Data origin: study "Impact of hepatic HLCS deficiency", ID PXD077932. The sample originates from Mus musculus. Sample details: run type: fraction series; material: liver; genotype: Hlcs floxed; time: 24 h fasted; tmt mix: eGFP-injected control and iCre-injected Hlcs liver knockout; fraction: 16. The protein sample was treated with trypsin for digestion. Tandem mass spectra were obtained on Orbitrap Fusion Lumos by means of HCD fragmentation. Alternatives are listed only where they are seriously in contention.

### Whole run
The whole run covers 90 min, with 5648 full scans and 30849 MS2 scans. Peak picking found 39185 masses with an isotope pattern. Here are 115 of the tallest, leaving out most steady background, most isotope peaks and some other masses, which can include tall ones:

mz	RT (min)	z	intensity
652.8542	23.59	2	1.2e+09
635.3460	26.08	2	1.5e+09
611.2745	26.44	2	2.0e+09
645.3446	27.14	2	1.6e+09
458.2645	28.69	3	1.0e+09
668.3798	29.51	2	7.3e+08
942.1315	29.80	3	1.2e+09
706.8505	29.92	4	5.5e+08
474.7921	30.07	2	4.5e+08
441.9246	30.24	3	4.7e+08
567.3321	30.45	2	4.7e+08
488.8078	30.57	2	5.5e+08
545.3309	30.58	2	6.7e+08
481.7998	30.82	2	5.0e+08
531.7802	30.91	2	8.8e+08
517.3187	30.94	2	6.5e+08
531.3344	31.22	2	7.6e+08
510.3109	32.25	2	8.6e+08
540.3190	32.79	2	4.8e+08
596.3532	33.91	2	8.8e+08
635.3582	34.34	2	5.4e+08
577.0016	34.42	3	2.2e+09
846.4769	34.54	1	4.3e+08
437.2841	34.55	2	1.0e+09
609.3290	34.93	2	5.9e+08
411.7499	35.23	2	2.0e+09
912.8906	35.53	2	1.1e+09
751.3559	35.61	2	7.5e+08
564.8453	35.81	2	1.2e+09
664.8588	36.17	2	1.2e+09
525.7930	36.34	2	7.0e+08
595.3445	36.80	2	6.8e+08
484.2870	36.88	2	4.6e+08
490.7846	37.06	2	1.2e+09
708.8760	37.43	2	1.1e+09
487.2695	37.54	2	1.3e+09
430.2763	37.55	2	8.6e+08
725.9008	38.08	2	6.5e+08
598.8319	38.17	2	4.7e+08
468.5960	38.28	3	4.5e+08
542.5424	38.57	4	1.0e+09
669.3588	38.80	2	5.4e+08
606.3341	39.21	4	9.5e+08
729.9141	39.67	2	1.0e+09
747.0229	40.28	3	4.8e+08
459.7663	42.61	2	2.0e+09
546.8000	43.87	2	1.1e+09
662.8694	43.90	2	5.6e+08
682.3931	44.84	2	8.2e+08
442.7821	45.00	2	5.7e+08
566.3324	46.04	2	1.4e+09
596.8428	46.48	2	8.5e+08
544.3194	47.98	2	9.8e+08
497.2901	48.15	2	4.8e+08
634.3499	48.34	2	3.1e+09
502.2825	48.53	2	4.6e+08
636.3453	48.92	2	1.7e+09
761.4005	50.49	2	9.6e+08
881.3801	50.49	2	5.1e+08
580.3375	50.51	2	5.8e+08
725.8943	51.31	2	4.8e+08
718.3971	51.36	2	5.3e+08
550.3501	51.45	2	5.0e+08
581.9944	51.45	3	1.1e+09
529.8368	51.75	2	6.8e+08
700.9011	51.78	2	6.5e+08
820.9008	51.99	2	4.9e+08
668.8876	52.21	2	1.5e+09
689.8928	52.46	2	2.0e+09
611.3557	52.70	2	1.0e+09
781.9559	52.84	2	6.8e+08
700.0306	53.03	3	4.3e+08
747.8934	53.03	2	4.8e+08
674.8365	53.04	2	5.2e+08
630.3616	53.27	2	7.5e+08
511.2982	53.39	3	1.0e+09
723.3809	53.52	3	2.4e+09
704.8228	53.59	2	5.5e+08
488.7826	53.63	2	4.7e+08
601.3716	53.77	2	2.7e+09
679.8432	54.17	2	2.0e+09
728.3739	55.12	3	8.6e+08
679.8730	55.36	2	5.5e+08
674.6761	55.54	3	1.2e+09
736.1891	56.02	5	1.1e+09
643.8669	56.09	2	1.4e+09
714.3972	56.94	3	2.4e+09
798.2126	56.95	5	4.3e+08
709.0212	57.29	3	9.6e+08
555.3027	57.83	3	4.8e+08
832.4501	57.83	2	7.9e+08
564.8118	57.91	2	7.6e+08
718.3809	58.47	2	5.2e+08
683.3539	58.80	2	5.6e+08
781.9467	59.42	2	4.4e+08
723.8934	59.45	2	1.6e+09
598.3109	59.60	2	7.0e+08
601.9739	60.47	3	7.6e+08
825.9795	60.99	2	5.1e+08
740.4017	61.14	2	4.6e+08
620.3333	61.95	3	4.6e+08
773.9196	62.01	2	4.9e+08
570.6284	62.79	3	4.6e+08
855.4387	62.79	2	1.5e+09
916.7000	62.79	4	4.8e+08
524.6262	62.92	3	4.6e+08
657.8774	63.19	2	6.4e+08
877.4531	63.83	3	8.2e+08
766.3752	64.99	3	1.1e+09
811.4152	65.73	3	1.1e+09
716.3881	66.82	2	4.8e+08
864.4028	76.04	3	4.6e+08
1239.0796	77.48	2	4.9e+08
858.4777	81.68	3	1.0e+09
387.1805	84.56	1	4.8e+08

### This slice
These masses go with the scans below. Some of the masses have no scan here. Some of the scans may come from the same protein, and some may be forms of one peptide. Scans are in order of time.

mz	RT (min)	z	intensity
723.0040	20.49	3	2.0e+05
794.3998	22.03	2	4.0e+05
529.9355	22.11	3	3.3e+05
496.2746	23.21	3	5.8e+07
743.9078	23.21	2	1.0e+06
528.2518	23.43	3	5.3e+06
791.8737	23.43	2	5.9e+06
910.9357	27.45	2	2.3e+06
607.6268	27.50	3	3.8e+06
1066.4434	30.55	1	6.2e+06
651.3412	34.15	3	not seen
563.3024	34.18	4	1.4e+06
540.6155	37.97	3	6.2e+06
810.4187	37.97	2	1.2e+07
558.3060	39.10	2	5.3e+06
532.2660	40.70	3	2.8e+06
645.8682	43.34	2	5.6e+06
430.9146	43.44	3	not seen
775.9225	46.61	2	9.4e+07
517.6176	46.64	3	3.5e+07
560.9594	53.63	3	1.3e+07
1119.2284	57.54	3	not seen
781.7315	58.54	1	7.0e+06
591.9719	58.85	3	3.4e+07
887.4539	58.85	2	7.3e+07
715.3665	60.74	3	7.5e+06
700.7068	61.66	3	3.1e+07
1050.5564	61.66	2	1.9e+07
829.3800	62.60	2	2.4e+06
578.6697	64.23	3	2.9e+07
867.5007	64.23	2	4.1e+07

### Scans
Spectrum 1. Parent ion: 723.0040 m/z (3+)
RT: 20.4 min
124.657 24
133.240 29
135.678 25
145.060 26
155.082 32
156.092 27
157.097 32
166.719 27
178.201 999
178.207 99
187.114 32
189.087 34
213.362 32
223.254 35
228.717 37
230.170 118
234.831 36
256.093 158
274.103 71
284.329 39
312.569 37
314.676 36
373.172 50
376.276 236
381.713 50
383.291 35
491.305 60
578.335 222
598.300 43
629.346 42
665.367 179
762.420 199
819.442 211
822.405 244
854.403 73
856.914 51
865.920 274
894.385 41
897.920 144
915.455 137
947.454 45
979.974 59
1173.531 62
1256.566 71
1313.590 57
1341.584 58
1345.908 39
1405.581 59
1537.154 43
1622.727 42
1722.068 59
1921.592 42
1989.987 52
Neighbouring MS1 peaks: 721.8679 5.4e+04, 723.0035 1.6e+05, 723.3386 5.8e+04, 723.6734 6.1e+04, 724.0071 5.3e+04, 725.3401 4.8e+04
Candidate peptides:
* GSEVSPRP[+15.9949]GSC[+57.0215]SMGPSSDK[+229.1629]: 60%
* GSEVSPRPGSC[+57.0215]SM[+15.9949]GPSSDK[+229.1629]: 30%
Explained peaks (first sequence): y1 376.276, y3 578.335, y6 819.442, y5 762.420, y4 665.367, b3-H2O 256.093, y15^2 897.920, intact tag 230.170, y14^2 854.403, b3 274.103, y2 491.305, b14 1405.581, b4 373.172, y5^2 381.713, y16^2 947.454, b2 145.060

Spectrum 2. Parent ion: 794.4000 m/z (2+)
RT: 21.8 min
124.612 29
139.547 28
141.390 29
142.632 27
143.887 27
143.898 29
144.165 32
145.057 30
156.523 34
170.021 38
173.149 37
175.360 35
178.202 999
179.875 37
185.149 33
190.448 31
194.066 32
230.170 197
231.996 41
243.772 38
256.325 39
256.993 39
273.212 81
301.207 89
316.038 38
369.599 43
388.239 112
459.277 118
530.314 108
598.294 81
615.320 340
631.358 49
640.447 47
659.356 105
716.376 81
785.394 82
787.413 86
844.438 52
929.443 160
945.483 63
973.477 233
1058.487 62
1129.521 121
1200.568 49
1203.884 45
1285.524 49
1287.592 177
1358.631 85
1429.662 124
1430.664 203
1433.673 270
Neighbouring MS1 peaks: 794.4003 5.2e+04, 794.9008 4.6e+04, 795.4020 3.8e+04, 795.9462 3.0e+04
Candidate peptides:
* [+229.1629]-ASAAEGAGEPGASAGR: 99%
Explained peaks: y7 615.320, b9 973.477, intact tag 230.170, y15 1287.592, y11 929.443, y13 1129.521, b3 459.277, b2 388.239, b4 530.314, b5 659.356, b1 301.207, b7 787.413, precursor-H2O^2 785.394, a1 273.212, b6 716.376, y7-NH3 598.294, a9 945.483, y12 1058.487, b8 844.438, a5 631.358, y14 1200.568

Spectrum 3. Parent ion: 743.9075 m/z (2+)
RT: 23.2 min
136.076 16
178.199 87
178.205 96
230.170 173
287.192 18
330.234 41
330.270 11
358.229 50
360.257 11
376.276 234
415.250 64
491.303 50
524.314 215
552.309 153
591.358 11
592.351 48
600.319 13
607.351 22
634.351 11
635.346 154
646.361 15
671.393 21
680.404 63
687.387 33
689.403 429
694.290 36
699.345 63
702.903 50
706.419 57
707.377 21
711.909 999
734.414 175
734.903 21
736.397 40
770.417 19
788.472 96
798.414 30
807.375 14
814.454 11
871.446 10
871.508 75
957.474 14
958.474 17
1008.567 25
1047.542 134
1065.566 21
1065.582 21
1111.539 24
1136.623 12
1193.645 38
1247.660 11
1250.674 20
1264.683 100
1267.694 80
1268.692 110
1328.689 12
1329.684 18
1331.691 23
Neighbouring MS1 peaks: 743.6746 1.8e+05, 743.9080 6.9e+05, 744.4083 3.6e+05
Candidate peptides:
* [+229.1629]-GAGHM[+15.9949]VPTDK[+229.1629]: 99%
Explained peaks: precursor-CH4SO^2 711.909, y4 689.403, y1 376.276, a4 524.314, b6-CH4SO 734.414, intact tag 230.170, b5-CH4SO 635.346, b4 552.309, b9-CH4SO 1047.542, y5 788.472, y6-CH4SO 871.508, b3 415.250, b5 699.345, b2 358.229, y2 491.303, y3 592.351, a2 330.234, b6 798.414, y7-CH4SO 1008.567, b9 1111.539, y4-H2O 671.393, y8-CH4SO 1065.582, precursor-H2O^2 734.903, a6 770.417, b1 287.192, y9-CH4SO 1136.623

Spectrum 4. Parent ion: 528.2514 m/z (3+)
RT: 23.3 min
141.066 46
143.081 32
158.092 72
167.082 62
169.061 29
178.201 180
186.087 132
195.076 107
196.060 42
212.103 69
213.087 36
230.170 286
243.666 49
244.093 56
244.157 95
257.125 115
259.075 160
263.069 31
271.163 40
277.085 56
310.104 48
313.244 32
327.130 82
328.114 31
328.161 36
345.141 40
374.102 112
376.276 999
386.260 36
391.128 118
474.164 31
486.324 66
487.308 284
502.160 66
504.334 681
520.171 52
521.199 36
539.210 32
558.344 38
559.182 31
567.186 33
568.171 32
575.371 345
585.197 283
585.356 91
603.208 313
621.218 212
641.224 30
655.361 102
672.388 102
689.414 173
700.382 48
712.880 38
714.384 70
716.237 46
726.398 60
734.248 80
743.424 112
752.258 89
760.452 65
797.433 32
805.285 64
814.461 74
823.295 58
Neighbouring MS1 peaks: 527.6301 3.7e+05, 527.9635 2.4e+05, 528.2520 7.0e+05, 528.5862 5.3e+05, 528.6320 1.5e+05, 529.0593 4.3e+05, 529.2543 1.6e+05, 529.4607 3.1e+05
Candidate peptides:
* EM[+15.9949]DQTMAANAQK[+229.1629]: 99%
Explained peaks: y1 376.276, y2 504.334, y3 575.371, b5-H2O 603.208, intact tag 230.170, y2-NH3 487.308, b5 621.218, y4 689.414, b2-H2O 259.075, internal AN 186.087, internal M[+15.9949]DQ 391.128, internal AAN 257.125, b3-H2O 374.102, y5-NH3 743.424, y4-NH3 672.388, y2-NH3^2 244.157, b6 752.258, internal DQT-H2O 327.130, b6-H2O 734.248, y6-NH3 814.461, internal AN-CO 158.092, y2-H2O 486.324, b4-H2O 502.160, y5 760.452, b7-H2O 805.285, b7 823.295, internal DQ 244.093, b2 277.085, b4 520.171, internal DQT 345.141, y3-NH3 558.344, b2-CH4SO 213.087, internal AANA 328.161, internal AA 143.081, b3-CH4SO 328.114, internal M[+15.9949]D 263.069

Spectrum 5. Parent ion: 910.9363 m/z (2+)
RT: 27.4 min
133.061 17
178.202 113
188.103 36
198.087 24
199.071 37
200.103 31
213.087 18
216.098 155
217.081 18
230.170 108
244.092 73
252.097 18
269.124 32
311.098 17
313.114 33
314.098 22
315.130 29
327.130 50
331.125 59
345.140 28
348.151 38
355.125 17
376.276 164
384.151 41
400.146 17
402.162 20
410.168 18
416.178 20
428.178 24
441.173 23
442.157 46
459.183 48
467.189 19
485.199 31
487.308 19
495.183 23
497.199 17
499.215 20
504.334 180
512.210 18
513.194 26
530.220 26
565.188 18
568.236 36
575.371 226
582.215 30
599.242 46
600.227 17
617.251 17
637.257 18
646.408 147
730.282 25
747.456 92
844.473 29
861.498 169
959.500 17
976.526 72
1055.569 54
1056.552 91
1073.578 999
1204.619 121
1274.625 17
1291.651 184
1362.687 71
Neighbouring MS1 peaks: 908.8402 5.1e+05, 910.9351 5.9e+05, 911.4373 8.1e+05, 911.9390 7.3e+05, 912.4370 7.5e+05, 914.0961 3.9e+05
Candidate peptides:
* NTDQASMPDNTAAQK[+229.1629]: 99%
Explained peaks: y8 1073.578, y3 575.371, y10 1291.651, y2 504.334, y6 861.498, y1 376.276, b2 216.098, y4 646.408, y9 1204.619, intact tag 230.170, y5 747.456, y8-NH3 1056.552, internal DQ 244.092, y7 976.526, y11 1362.687, b3 331.125, y8-H2O 1055.569, internal PDN 327.130, b4 459.183, b4-NH3 442.157, b6-H2O 599.242, b2-NH3 199.071, a2 188.103, b3-H2O 313.114, internal QA 200.103, y6-NH3 844.473, internal DQA 315.130, internal TDQ 345.140, b5 530.220, b5-NH3 513.194, b7-H2O 730.282, b2-H2O 198.087, internal PDNT 428.178, b4-H2O 441.173, b3-NH3 314.098, internal DQAS 402.162, internal PDNTA 499.215, internal TDQA 416.178, y2-NH3 487.308, b5-H2O 512.210, internal TD 217.081, internal PD 213.087, y10-NH3 1274.625, y7-NH3 959.500, b6 617.251, b6-NH3 600.227

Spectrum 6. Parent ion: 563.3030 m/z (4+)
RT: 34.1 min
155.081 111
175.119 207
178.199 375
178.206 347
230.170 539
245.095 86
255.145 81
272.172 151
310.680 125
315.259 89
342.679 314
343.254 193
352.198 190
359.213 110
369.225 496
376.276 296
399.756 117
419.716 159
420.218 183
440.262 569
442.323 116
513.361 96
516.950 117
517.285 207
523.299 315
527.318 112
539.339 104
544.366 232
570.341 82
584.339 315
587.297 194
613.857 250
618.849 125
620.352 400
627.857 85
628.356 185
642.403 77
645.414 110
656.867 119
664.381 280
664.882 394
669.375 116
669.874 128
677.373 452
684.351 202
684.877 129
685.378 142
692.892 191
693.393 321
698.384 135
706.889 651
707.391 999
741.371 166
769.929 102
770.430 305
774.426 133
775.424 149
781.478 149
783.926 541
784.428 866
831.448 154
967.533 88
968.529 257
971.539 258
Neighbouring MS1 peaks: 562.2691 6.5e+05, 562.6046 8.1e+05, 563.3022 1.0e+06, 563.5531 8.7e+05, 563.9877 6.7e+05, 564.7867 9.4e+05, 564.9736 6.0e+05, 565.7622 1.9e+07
Candidate peptides:
* [+229.1629]-IVAERPGTNSTGPGPM[+15.9949]APPR: 99%
Explained peaks: b12^2 iso1 707.391, b14^2 iso1 784.428, b12^2 706.889, y4 440.262, b14^2 783.926, intact tag 230.170, y3 369.225, y7-CH4SO 677.373, y6-CH4SO 620.352, b9^2 584.339, y5-CH4SO 523.299, y6^2 342.679, y1 175.119, y6 684.351, y5 587.297, b1 343.254, y3-NH3 352.198, y7 741.371, y8^2 419.716, y9-CH4SO 831.448, y2 272.172, b5-NH3 781.478, y8-CH4SO 774.426, b11-H2O^2 iso1 669.874, y6-CH4SO^2 310.680, b10-H2O^2 618.849, b5^2 399.756, b11-H2O^2 669.375, b2 442.323, b8^2 527.318, b3 513.361, a1 315.259, b10^2 627.857, y2-NH3 255.145, b4 642.403

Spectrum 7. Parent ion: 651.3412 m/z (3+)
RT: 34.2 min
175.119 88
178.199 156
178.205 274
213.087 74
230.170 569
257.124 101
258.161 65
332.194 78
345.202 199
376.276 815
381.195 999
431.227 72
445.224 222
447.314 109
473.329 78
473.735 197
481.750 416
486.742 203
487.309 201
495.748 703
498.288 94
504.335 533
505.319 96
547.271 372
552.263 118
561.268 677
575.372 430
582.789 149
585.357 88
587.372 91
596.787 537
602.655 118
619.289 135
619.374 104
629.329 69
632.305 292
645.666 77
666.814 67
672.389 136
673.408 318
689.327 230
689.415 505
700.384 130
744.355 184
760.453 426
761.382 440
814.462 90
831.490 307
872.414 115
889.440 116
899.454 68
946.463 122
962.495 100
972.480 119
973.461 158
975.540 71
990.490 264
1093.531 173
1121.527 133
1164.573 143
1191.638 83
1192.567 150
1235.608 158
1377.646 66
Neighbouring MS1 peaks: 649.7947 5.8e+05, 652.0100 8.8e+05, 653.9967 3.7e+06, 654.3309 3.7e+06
Compared with scan 4, this peptide measures about 369.27 Da heavier. Shared peaks include that scan's y1, y2, y3, y4 and y5. Shifted by that mass: that scan's b4 to 889.440 (b5 here), b5 to 990.490 (b6 here), b6 to 1121.527 (b7 here), b7 to 1192.567 (b8 here).
Candidate peptides:
* [+229.1629]-REMDQTMAANAQK[+229.1629]: 99%
Explained peaks: b4^2 381.195, y1 376.276, b6^2 495.748, b7^2 561.268, intact tag 230.170, b8^2 596.787, y2 504.335, y4 689.415, b4 761.382, y3 575.372, y5 760.453, y6 831.490, b9^2 632.305, b6 990.490, b10^2 689.327, b5^2 445.224, b6-H2O^2 486.742, y2-NH3 487.309, b4-NH3 744.355, a7 1093.531, b6-NH3 973.461, b8 1192.567, a8 1164.573, y4-NH3 672.389, b7 1121.527, b6-H2O 972.480, b7-H2O^2 552.263, b5 889.440, b5-NH3 872.414, internal AAN 257.124, a6 962.495, b2-NH3 498.288, y6-NH3 814.462, y9 1191.638, precursor-NH3^3 645.666, b3-NH3 629.329, b10 1377.646, b2^2 258.161

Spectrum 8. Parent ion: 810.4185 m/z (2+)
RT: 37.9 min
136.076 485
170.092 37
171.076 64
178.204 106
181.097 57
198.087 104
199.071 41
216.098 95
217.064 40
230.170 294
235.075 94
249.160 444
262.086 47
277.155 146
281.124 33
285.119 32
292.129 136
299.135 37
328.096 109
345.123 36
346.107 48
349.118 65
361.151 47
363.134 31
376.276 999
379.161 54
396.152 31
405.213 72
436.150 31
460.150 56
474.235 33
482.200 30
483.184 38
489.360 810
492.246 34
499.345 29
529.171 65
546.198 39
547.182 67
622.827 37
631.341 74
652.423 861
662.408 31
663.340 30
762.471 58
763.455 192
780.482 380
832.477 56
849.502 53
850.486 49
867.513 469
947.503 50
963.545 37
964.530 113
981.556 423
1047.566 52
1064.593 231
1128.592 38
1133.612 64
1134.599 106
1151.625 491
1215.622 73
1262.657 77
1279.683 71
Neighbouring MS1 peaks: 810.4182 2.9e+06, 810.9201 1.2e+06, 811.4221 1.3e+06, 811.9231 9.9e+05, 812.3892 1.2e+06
Candidate peptides:
* LYQSM[+15.9949]NSQYLK[+229.1629]: 99%
Explained peaks: y1 376.276, y3 652.423, y2 489.360, y8-CH4SO 1151.625, imm(Y) 136.076, y5 867.513, a2 249.160, y6 981.556, y4 780.482, intact tag 230.170, y7-CH4SO 1064.593, y4-NH3 763.455, b2 277.155, internal YQ 292.129, y6-NH3 964.530, internal QS-H2O 198.087, internal QS 216.098, internal SM[+15.9949] 235.075, y8 1215.622, b3 405.213, y9-CH4SO 1279.683, internal SM[+15.9949]N 349.118, y4-H2O 762.471, internal YQS 379.161, y5-H2O 849.502, y5-NH3 850.486, internal YQS-H2O 361.151, internal M[+15.9949]N 262.086, internal SM[+15.9949]-H2O 217.064, y7 1128.592, y6-H2O 963.545, internal QSM[+15.9949]-H2O 345.123, b4 492.246, b4-H2O 474.235, internal SM[+15.9949]NS 436.150, internal QSM[+15.9949] 363.134, y9-H2O^2 663.340

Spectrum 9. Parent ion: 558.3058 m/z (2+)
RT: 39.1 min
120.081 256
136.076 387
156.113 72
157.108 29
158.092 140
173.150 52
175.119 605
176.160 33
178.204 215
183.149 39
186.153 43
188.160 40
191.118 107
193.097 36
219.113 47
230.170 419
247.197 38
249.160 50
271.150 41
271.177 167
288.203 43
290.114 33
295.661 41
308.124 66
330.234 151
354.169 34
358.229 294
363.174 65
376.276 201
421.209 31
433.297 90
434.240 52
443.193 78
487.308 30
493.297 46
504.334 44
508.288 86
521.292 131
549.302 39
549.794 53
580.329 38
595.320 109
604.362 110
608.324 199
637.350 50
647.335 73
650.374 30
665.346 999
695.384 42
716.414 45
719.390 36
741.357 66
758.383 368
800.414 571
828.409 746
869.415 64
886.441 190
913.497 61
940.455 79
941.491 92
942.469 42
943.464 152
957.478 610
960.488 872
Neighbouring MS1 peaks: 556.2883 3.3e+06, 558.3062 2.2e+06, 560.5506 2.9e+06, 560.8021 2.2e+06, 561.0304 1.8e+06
Candidate peptides:
* [+229.1629]-QYSGYLR: 99%
Explained peaks: b4 665.346, b5 828.409, y1 175.119, a5 800.414, intact tag 230.170, imm(Y) 136.076, y6 758.383, b1 358.229, b3 608.324, y2-NH3 271.177, a1 330.234, y1-NH3 158.092, b2 521.292, y5 595.320, b6 941.491, y4 508.288, b4-H2O 647.335, internal YSG 308.124, y6-NH3 741.357, a6 913.497, precursor-NH3^2 549.794, y3-NH3 434.240, a4 637.350, a2 493.297, y2 288.203, precursor-H2O^2 549.302, a3 580.329, internal YSG-H2O 290.114, internal SGYL 421.209, y1-H2O 157.108

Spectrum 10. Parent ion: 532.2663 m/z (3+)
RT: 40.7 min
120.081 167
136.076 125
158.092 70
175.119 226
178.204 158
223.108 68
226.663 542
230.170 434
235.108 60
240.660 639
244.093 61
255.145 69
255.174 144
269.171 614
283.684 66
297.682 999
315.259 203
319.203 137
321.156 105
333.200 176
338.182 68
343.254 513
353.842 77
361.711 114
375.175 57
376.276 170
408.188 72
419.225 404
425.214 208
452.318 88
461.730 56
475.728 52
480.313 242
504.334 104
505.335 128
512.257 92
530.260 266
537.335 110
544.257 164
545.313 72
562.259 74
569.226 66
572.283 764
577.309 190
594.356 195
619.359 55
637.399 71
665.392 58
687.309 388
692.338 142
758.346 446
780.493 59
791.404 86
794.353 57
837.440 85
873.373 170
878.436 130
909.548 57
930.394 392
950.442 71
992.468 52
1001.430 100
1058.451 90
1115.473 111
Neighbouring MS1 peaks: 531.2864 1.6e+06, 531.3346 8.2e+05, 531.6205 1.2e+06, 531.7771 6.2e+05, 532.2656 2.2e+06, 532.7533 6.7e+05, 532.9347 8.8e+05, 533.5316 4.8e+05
Candidate peptides:
* [+229.1629]-LHGGAGDADFSYR: 99%
Explained peaks: b4^2 297.682, y4 572.283, b2^2 240.660, b3^2 269.171, b1 343.254, y6 758.346, intact tag 230.170, b7^2 419.225, y8 930.394, y5 687.309, b2 480.313, y1 175.119, y3 425.214, a1 315.259, b4 594.356, b5^2 333.200, y7 873.373, imm(F) 120.081, imm(Y) 136.076, b6^2 361.711, y11 1115.473, b3 537.335, y2-NH3 321.156, y9 1001.430, b9^2 512.257, y10 1058.451, a2 452.318, b7 837.440, y3-NH3 408.188, a5 637.399, y1-NH3 158.092, y2 338.182, internal AGD 244.093, internal FS 235.108, b5 665.392

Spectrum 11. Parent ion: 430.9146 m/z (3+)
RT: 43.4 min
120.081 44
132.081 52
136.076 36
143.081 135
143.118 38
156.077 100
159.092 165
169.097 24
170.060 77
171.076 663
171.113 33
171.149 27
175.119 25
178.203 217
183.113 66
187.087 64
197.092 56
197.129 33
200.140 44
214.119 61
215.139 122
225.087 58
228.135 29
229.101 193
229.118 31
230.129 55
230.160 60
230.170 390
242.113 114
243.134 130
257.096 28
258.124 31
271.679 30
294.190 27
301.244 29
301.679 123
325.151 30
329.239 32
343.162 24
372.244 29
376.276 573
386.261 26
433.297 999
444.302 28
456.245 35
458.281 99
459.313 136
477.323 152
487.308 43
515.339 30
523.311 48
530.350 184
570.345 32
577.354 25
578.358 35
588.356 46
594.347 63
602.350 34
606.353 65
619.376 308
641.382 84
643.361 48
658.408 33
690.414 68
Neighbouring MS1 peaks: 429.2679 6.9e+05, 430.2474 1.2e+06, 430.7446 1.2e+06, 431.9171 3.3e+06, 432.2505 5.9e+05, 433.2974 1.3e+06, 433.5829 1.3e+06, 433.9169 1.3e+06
Candidate peptides:
* LEVNLQAM[+15.9949]K[+229.1629]: 70%
Explained peaks: y1 376.276, intact tag 230.170, y3-CH4SO 530.350, y2-CH4SO 459.313, b2 243.134, a2 215.139, y3 594.347, y2 523.311, b4 456.245, y4-CH4SO 658.408

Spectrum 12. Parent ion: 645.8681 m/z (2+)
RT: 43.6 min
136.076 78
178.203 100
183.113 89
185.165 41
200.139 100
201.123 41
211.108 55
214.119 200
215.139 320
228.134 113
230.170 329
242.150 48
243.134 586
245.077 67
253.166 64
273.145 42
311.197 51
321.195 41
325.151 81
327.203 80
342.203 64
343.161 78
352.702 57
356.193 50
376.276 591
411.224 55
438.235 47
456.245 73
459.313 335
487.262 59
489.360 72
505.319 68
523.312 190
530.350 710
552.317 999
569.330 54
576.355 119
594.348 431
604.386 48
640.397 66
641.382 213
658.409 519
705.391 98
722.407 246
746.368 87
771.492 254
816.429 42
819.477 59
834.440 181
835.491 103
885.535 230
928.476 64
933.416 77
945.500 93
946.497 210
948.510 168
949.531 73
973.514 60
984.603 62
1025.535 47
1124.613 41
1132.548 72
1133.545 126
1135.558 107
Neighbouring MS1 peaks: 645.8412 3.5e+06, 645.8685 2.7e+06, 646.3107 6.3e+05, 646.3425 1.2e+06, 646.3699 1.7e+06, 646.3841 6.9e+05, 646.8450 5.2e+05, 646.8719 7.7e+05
Candidate peptides:
* LEVNLQAM[+15.9949]K[+229.1629]: 99%
Explained peaks: y3-CH4SO 530.350, y1 376.276, b2 243.134, y4-CH4SO 658.409, y3 594.348, y2-CH4SO 459.313, intact tag 230.170, a2 215.139, y5-CH4SO 771.492, y4 722.407, y6-CH4SO 885.535, y2 523.312, y5 835.491, internal EVN-H2O 325.151, internal VNL 327.203, internal EVN 343.161, y6 949.531, b4 456.245, b3 342.203, y7-CH4SO 984.603, b5 569.330, internal NLQ 356.193, b4-H2O 438.235

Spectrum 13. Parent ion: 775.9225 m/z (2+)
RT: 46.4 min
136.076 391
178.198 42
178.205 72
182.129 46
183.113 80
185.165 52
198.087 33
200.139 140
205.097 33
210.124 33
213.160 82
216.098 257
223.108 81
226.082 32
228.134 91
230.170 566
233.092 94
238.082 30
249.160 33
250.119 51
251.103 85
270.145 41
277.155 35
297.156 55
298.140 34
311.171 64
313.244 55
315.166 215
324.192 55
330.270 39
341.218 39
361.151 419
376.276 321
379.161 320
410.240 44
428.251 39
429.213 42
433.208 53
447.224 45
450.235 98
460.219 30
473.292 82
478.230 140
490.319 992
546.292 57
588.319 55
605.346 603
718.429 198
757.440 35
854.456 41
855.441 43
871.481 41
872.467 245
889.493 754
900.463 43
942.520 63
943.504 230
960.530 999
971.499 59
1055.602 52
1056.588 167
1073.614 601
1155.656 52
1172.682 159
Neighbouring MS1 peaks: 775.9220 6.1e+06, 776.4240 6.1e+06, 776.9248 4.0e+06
Candidate peptides:
* YSQVLANGLDNK[+229.1629]: 99%
Explained peaks: y7 960.530, y2 490.319, y6 889.493, y3 605.346, y8 1073.614, intact tag 230.170, b3-H2O 361.151, imm(Y) 136.076, y1 376.276, b3 379.161, internal SQ 216.098, y6-NH3 872.467, y7-NH3 943.504, internal SQV 315.166, y4 718.429, y8-NH3 1056.588, y9 1172.682, internal QV-CO 200.139, b4 478.230, a4 450.235, b2-H2O 233.092, internal QV 228.134, b2 251.103, y2-NH3 473.292, internal VL 213.160, a2 223.108, y7-H2O 942.520, internal SQV-H2O 297.156, y3-NH3 588.319, y9-NH3 1155.656, y8-H2O 1055.602, internal VL-CO 185.165, y6-H2O 871.481, internal QVL 341.218, internal SQVL 428.251, y5-H2O 757.440, internal SQ-H2O 198.087, b4-H2O 460.219

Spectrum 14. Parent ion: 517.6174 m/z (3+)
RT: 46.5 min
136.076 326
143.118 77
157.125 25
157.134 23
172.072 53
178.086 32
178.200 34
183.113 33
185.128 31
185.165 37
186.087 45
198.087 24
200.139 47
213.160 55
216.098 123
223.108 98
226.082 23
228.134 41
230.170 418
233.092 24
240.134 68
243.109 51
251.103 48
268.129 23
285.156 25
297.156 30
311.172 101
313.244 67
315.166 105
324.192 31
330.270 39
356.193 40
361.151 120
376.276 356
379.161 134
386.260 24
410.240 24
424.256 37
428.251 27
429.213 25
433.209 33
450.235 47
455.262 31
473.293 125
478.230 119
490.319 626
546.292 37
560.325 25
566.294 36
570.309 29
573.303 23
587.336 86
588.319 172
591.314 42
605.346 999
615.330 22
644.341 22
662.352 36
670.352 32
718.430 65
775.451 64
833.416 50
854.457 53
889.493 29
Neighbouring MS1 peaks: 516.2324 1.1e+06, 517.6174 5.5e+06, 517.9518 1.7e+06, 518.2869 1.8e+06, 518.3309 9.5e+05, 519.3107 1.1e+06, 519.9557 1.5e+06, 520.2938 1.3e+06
Same neutral mass as scan 13, in a different charge state and at about the same time. Shared peaks include that scan's b2, b3, b4, y1, y2, y3, y4 and y6.
Candidate peptides:
* YSQVLANGLDNK[+229.1629]: 99%
Explained peaks: y3 605.346, y2 490.319, intact tag 230.170, y1 376.276, imm(Y) 136.076, y3-NH3 588.319, b3 379.161, y2-NH3 473.293, internal SQ 216.098, b3-H2O 361.151, b4 478.230, internal SQV 315.166, a2 223.108, y3-H2O 587.336, y4 718.430, y5 775.451, internal VL 213.160, internal NG 172.072, internal ANG 243.109, b8 833.416, b2 251.103, a4 450.235, internal QV-CO 200.139, internal AN 186.087, b5 591.314, internal QV 228.134, internal LANG 356.193, internal VL-CO 185.165, b6 662.352, internal LA 185.128, internal SQV-H2O 297.156, y6 889.493, internal SQVL 428.251, internal NGL 285.156, internal SQ-H2O 198.087, b2-H2O 233.092, internal LA-CO 157.134, b5-H2O 573.303, b6-H2O 644.341

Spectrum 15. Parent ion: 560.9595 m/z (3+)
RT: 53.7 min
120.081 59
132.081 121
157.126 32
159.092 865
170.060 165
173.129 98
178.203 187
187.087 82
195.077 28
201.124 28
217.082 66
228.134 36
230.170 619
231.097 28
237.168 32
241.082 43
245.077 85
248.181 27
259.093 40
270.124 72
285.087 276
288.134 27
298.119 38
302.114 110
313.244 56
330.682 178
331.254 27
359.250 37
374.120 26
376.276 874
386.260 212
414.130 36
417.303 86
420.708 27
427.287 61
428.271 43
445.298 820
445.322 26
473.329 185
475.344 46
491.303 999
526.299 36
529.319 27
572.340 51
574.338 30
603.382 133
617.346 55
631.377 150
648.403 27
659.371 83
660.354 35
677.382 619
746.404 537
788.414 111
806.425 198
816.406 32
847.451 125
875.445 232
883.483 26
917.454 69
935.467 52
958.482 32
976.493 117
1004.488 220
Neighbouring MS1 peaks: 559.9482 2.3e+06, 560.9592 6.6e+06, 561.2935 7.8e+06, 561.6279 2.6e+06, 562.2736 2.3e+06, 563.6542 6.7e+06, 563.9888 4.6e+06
Candidate peptides:
* SK[+229.1629]WDEEWDK[+229.1629]: 99%
Explained peaks: y2 491.303, y1 376.276, imm(W) 159.092, b2 445.298, intact tag 230.170, y3 677.382, b4 746.404, b5 875.445, b6 1004.488, y4 806.425, y3-NH3^2 330.682, b3 631.377, a3 603.382, a5 847.451, a6 976.493, y4-H2O 788.414, internal WD 302.114, a2 417.303, internal DE 245.077, y3-H2O 659.371, y5-H2O 917.454, internal DE-CO 217.082, b2-H2O 427.287, y5 935.467, internal EE-H2O 241.082, b2-NH3 428.271, internal EE 259.093, y1-NH3 359.250, y3-NH3 660.354, internal EE-CO 231.097, internal DEE 374.120

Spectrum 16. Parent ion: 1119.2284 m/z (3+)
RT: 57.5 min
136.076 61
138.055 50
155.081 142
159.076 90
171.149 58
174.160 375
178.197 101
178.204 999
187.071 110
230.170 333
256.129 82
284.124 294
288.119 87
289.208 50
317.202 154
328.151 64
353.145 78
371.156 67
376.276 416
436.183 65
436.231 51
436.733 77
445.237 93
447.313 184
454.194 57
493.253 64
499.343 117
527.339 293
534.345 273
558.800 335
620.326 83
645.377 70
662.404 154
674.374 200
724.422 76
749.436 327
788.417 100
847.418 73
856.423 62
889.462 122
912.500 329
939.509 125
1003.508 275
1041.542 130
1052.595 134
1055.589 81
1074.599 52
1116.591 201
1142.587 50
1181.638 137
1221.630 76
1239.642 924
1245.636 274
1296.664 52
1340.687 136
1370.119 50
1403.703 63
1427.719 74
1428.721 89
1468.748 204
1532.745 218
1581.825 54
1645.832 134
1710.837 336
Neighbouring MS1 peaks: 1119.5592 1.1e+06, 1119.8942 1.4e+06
Candidate peptides:
* [+229.1629]-SPIM[+15.9949]NTNLETGELPGESTPTEYSQSAK[+229.1629]: 99%
Explained peaks: y9 1239.642, y1 376.276, y14 1710.837, intact tag 230.170, y6 912.500, y5 749.436, internal PGE 284.124, b3 527.339, b7 1003.508, b9 1245.636, y3 534.345, b12 1532.745, b12-CH4SO 1468.748, b8 1116.591, b4 674.374, y2 447.313, y4 662.404, b1 317.202, internal PG 155.081, b9-CH4SO 1181.638, y10 1340.687, b8-CH4SO 1052.595, b13 1645.832, y7 1041.542, b7-CH4SO 939.509, b6 889.462, a3 499.343, internal GE 187.071, b5 788.417, internal TG 159.076, y11 iso1 1428.721, internal ETG 288.119, y9^2 620.326, b5-CH4SO 724.422, y9-H2O 1221.630, y11 1427.719, y4-NH3 645.377, internal PGES 371.156, internal PTE 328.151, b11 1403.703, imm(Y) 136.076, b13-CH4SO 1581.825, a1 289.208, y8 1142.587

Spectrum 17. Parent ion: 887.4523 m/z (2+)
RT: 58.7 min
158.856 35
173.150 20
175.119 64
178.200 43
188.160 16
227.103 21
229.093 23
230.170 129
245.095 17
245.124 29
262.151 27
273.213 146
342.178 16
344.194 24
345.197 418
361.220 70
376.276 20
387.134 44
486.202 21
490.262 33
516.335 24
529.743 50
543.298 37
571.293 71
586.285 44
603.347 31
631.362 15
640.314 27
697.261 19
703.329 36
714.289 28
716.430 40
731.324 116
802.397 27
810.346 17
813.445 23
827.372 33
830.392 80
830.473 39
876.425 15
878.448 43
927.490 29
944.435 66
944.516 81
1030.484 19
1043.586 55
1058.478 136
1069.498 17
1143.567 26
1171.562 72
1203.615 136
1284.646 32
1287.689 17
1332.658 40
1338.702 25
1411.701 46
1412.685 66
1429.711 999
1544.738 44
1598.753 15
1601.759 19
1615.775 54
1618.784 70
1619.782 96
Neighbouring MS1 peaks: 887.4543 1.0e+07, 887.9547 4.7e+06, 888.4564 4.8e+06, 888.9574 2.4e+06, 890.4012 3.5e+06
Candidate peptides:
* [+229.1629]-DPEC[+57.0215]VNNLLEVSR: 99%
Explained peaks: y12 1429.711, b1 345.197, b7 1058.478, y10 1203.615, intact tag 230.170, b4 731.324, y8 944.516, b5 830.392, b8 1171.562, b3 571.293, y3 361.220, b6 944.435, y12-NH3 1412.685, y1 175.119, y9 1043.586, y12-H2O 1411.701, internal PEC[+57.0215] 387.134, precursor-H2O^2 878.448, y6 716.430, y11 1332.658, y7 830.473, a3 543.298, a4 703.329, y4 490.262, b9 1284.646, y5 603.347, y2-NH3 245.124, y8-NH3 927.490, internal PEC[+57.0215]VNN 714.289, y2 262.151, a5 802.397, a8 1143.567, y3-NH3 344.194, y7-NH3 813.445, internal NN 229.093, internal PE 227.103, internal PEC[+57.0215]V 486.202, a7 1030.484, internal NNL 342.178

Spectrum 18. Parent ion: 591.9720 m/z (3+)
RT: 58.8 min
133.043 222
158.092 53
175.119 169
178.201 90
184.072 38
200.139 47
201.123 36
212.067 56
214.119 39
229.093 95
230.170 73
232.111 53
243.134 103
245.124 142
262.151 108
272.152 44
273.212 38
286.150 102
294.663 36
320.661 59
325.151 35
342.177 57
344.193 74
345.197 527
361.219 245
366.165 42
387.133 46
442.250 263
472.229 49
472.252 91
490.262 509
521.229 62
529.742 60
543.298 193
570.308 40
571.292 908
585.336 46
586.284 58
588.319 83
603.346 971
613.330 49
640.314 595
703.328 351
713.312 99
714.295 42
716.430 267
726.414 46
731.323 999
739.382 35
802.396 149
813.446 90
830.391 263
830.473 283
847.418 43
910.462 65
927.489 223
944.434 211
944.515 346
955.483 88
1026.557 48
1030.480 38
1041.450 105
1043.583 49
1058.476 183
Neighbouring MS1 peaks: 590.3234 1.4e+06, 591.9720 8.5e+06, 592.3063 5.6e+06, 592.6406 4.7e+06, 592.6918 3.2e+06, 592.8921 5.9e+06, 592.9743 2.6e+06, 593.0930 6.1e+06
The same neutral mass as scan 17, at another charge and at about the same time. Recurring here: scan 17's y2, y3, y4, y5, y6, y7, y8 and y9.
Candidate peptides:
* [+229.1629]-DPEC[+57.0215]VNNLLEVSR: 99%
Explained peaks: b4 731.323, y5 603.346, b3 571.292, b1 345.197, y4 490.262, a4 703.328, y8 944.515, y7 830.473, y6 716.430, b5 830.391, b2 442.250, y3 361.219, y8-NH3 927.489, imm(C(cam)) 133.043, b6 944.434, a3 543.298, b7 1058.476, y1 175.119, a5 802.396, y2-NH3 245.124, y2 262.151, b7-NH3 1041.450, internal LE 243.134, b4-H2O 713.312, internal NN 229.093, y4-H2O 472.252, y7-NH3 813.446, y3-NH3 344.193, intact tag 230.170, internal NNL 342.177, y1-NH3 158.092, y9 1043.583, y9-NH3 1026.557, y5-H2O 585.336, internal PEC[+57.0215] 387.133, internal VN 214.119, a7 1030.480

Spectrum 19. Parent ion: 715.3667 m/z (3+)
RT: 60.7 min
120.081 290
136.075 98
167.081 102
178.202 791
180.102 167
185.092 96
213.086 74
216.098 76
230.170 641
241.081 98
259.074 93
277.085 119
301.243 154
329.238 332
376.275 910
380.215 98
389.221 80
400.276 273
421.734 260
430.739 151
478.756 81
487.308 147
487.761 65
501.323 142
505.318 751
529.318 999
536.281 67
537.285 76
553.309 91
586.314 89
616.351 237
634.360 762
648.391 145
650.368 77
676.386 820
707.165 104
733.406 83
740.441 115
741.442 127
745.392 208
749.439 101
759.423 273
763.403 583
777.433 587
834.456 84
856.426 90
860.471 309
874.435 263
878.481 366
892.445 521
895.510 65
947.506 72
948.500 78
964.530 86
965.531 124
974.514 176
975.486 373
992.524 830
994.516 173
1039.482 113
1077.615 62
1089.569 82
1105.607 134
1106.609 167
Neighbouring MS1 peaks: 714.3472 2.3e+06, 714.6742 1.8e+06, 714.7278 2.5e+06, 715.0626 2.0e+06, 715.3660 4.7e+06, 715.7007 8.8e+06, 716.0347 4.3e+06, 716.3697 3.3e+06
Candidate peptides:
* [+229.1629]-VAEFTTNLM[+15.9949]EEEEK[+229.1629]: 99%
Explained peaks: b3 529.318, y1 376.275, b7 992.524, b4 676.386, y3 634.360, y2 505.318, intact tag 230.170, b5 777.433, y4 763.403, y5 892.445, y6-CH4SO 975.486, b6 878.481, b1 329.238, b6-H2O 860.471, imm(F) 120.081, b2 400.276, b5-H2O 759.423, y5-H2O 874.435, y3-H2O 616.351, y4-H2O 745.392, b7-H2O 974.514, b8 iso1 1106.609, a1 301.243, y2-H2O 487.308, a4 648.391, a3 501.323, b8 1105.607, internal M[+15.9949]E 277.085, y6 1039.482, a5 749.439, internal M[+15.9949]E-H2O 259.074, a7 964.530, internal TN 216.098, a8 1077.615

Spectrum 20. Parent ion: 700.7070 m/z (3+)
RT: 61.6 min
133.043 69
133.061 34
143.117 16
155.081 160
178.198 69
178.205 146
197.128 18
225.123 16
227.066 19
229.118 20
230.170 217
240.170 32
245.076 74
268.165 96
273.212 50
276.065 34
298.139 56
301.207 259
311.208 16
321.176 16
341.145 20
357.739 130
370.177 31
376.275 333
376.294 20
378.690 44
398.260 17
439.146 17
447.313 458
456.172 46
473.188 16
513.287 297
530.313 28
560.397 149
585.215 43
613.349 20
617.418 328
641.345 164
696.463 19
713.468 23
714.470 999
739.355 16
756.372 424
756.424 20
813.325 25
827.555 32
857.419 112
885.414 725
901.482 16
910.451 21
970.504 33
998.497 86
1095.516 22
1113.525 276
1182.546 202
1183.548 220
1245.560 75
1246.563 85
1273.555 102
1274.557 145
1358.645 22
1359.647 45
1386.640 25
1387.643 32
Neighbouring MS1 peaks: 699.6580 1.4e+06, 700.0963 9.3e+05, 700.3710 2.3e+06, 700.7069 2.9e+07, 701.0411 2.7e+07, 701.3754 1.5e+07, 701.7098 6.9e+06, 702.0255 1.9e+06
Candidate peptides:
* [+229.1629]-APDQDEIDC[+57.0215]LPGLAK[+229.1629]: 99%
Explained peaks: y5 714.470, b6 885.414, y2 447.313, b5 756.372, y1 376.275, y4 617.418, b3 513.287, b8 1113.525, b1 301.207, intact tag 230.170, b4 641.345, internal PG 155.081, y3 560.397, b9 iso1 1274.557, y5^2 357.739, a6 857.419, b9 1273.555, internal LPG 268.165, b7 998.497, a9 iso1 1246.563, a9 1245.560, internal DE 245.076, imm(C(cam)) 133.043, a1 273.212, internal PDQD 456.172, internal PDQDE 585.215, internal DC[+57.0215] 276.065, a7 970.504, y6 827.555, b10 iso1 1387.643, b10 1386.640, a10 1358.645, b8-H2O 1095.516, internal ID 229.118, a4 613.349, internal PDQ 341.145, internal DE-H2O 227.066, b2 398.260, internal DEID 473.188

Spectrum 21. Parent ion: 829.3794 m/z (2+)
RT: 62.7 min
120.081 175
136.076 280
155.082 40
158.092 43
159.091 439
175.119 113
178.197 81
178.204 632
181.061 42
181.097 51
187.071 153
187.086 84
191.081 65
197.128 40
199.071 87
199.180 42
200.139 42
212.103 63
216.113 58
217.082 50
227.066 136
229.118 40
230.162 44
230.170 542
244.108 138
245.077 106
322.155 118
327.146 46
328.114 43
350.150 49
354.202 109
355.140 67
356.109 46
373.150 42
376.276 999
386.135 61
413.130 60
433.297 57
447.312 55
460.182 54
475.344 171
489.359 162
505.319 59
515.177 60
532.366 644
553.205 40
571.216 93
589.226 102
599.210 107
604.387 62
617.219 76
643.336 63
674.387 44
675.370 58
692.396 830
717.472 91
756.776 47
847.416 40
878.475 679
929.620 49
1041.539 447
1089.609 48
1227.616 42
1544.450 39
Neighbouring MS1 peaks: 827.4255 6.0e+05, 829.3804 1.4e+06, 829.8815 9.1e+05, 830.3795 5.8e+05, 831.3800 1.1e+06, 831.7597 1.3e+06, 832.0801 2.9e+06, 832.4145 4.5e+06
Candidate peptides:
* EDEGWYWC[+57.0215]GVK[+229.1629]: 99%
Explained peaks: y1 376.276, y4 692.396, y5 878.475, y3 532.366, intact tag 230.170, y6 1041.539, imm(W) 159.091, imm(Y) 136.076, y2 475.344, internal EG 187.071, internal GW 244.108, b2-H2O 227.066, internal WY-CO 322.155, b5-H2O 599.210, b2 245.077, a5 589.226, b5 617.219, internal EGW-H2O 355.140, b4-H2O 413.130, y4-NH3 675.370, internal GW-CO 216.113, a2 217.082, internal WY 350.150, b3-H2O 356.109, y4-H2O 674.387, y7 1227.616, internal EGW 373.150

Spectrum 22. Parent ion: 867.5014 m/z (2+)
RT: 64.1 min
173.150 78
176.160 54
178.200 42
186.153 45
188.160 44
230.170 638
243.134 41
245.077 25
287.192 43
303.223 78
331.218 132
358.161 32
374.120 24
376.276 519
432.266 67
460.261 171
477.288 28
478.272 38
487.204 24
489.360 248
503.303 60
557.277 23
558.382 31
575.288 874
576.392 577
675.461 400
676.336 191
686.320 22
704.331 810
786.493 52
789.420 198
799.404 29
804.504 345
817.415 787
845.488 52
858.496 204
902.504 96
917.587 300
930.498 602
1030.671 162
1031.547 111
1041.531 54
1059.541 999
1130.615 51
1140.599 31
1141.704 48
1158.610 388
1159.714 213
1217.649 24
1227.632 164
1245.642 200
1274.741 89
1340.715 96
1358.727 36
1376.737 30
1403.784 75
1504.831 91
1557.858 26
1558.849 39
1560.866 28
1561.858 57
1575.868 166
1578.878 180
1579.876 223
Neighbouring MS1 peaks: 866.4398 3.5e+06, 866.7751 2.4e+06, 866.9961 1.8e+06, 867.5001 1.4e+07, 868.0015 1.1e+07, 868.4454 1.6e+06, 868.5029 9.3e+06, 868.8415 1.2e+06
Candidate peptides:
* [+229.1629]-TEDELLEVSLK[+229.1629]: 99%
Explained peaks: b7 1059.541, b3 575.288, b4 704.331, b5 817.415, intact tag 230.170, b6 930.498, y3 576.392, y1 376.276, y4 675.461, b8 1158.610, y5 804.504, y6 917.587, y2 489.360, y8 1159.714, precursor-H2O^2 858.496, b9 1245.642, a5 789.420, a4 676.336, b2 460.261, b9-H2O 1227.632, y7 1030.671, b1 331.218, a7 1031.547, a6 902.504, b10-H2O 1340.715, y9 1274.741, a1 303.223, y10 1403.784, a2 432.266, b7-H2O 1041.531, y5-H2O 786.493, a8 1130.615, y8-H2O 1141.704, internal EL 243.134, b10 1358.727, internal DEL 358.161, y3-H2O 558.382, b8-H2O 1140.599, b5-H2O 799.404, internal ED 245.077, internal EDE 374.120, internal EDEL 487.204, a9 1217.649, b3-H2O 557.277, b4-H2O 686.320

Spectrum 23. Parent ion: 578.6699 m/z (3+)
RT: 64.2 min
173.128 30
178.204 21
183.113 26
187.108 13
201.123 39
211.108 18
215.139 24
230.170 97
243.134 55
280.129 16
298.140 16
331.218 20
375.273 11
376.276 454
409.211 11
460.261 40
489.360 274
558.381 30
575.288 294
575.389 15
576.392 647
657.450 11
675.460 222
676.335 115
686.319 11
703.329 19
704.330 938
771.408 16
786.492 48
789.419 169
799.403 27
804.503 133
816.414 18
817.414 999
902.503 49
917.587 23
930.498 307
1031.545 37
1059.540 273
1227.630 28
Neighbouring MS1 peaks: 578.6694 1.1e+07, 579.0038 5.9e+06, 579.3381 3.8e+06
The same neutral mass as scan 22, at another charge and at about the same time. Shared peaks include that scan's b6, b7, y1, y2, y3, y4, y5 and y6.
Candidate peptides:
* [+229.1629]-TEDELLEVSLK[+229.1629]: 99%
Explained peaks: b5 817.414, b4 704.330, y3 576.392, y1 376.276, b6 930.498, b3 575.288, y2 489.360, b7 1059.540, y4 675.460, a5 789.419, y5 804.503, a4 676.335, intact tag 230.170, internal EL 243.134, a6 902.503, y5-H2O 786.492, b2 460.261, internal SL 201.123, a7 1031.545, y3-H2O 558.381, internal SL-CO 173.128, b9-H2O 1227.630, b5-H2O 799.403, internal SL-H2O 183.113, internal EL-CO 215.139, y6 917.587, b1 331.218, internal VS 187.108, y4-H2O 657.450, b4-H2O 686.319

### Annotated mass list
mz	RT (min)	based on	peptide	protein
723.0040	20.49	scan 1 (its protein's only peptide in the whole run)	GSEVSPRP[+15.9949]GSC[+57.0215]SMGPSSDK[+229.1629] (site uncertain)	Sema4a (rests on one peptide)
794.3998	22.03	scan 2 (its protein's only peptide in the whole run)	[+229.1629]-ASAAEGAGEPGASAGR	Wdr26 (rests on one peptide)
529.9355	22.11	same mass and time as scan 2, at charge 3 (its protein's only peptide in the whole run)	[+229.1629]-ASAAEGAGEPGASAGR	Wdr26 (rests on one peptide)
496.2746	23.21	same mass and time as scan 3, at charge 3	[+229.1629]-GAGHM[+15.9949]VPTDK[+229.1629]	Ctsa
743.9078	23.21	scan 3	[+229.1629]-GAGHM[+15.9949]VPTDK[+229.1629]	Ctsa
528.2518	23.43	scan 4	EM[+15.9949]DQTMAANAQK[+229.1629]	Cmpk1
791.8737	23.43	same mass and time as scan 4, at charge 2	EM[+15.9949]DQTMAANAQK[+229.1629]	Cmpk1
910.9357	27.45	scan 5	NTDQASMPDNTAAQK[+229.1629]	Myh9 (or a close relative)
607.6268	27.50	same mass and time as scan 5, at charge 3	NTDQASMPDNTAAQK[+229.1629]	Myh9 (or a close relative)
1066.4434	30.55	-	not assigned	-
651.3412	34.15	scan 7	[+229.1629]-REMDQTMAANAQK[+229.1629]	Cmpk1
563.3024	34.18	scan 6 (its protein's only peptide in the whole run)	[+229.1629]-IVAERPGTNSTGPGPM[+15.9949]APPR	Trim28 (rests on one peptide)
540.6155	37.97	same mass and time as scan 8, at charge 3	LYQSM[+15.9949]NSQYLK[+229.1629]	Ctsa
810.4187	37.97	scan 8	LYQSM[+15.9949]NSQYLK[+229.1629]	Ctsa
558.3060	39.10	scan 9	[+229.1629]-QYSGYLR	Ctsa
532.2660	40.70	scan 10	[+229.1629]-LHGGAGDADFSYR	Clcc1
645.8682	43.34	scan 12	LEVNLQAM[+15.9949]K[+229.1629]	Myh9
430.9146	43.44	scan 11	LEVNLQAM[+15.9949]K[+229.1629] (uncertain)	Myh9, if the peptide is right
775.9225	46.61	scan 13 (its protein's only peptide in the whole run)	YSQVLANGLDNK[+229.1629]	Rps18 (rests on one peptide)
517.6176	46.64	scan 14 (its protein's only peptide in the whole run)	YSQVLANGLDNK[+229.1629]	Rps18 (rests on one peptide)
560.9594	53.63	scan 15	SK[+229.1629]WDEEWDK[+229.1629]	Clint1
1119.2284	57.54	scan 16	[+229.1629]-SPIM[+15.9949]NTNLETGELPGESTPTEYSQSAK[+229.1629]	Clcc1
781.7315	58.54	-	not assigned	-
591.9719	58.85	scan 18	[+229.1629]-DPEC[+57.0215]VNNLLEVSR	Ctsa
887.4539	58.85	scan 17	[+229.1629]-DPEC[+57.0215]VNNLLEVSR	Ctsa
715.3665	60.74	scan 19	[+229.1629]-VAEFTTNLM[+15.9949]EEEEK[+229.1629]	Myh9
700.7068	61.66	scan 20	[+229.1629]-APDQDEIDC[+57.0215]LPGLAK[+229.1629]	Ctsa
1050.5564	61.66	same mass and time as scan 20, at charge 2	[+229.1629]-APDQDEIDC[+57.0215]LPGLAK[+229.1629]	Ctsa
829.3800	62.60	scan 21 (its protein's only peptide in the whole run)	EDEGWYWC[+57.0215]GVK[+229.1629]	Pigr (rests on one peptide)
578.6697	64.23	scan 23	[+229.1629]-TEDELLEVSLK[+229.1629]	Ces1
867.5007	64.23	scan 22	[+229.1629]-TEDELLEVSLK[+229.1629]	Ces1

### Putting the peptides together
- Scans 3, 8, 9, 17, 18 and 20: 5 peptides of Lysosomal protective protein (Ctsa, P16675). These scans cover residues 24-38, 44-50, 248-260, 367-377 and 448-457 of its 474 residues.
- Scans 4 and 7: 2 peptides of UMP-CMP kinase (Cmpk1, Q9DBP5). These scans cover residues 74-86 of its 196 residues.
- Scans 5, 12 and 19: 3 peptides of Myosin-9 (Myh9, Q8VDD5). These scans cover residues 359-373, 1001-1014 and 1558-1566 of its 1960 residues. 1 of the peptides could also come from a close relative. Scan 11 may belong here too.
- Scans 10 and 16: 2 peptides of Chloride channel CLIC-like protein 1 (Clcc1, Q99LI2). These scans cover residues 389-401 and 459-485 of its 539 residues.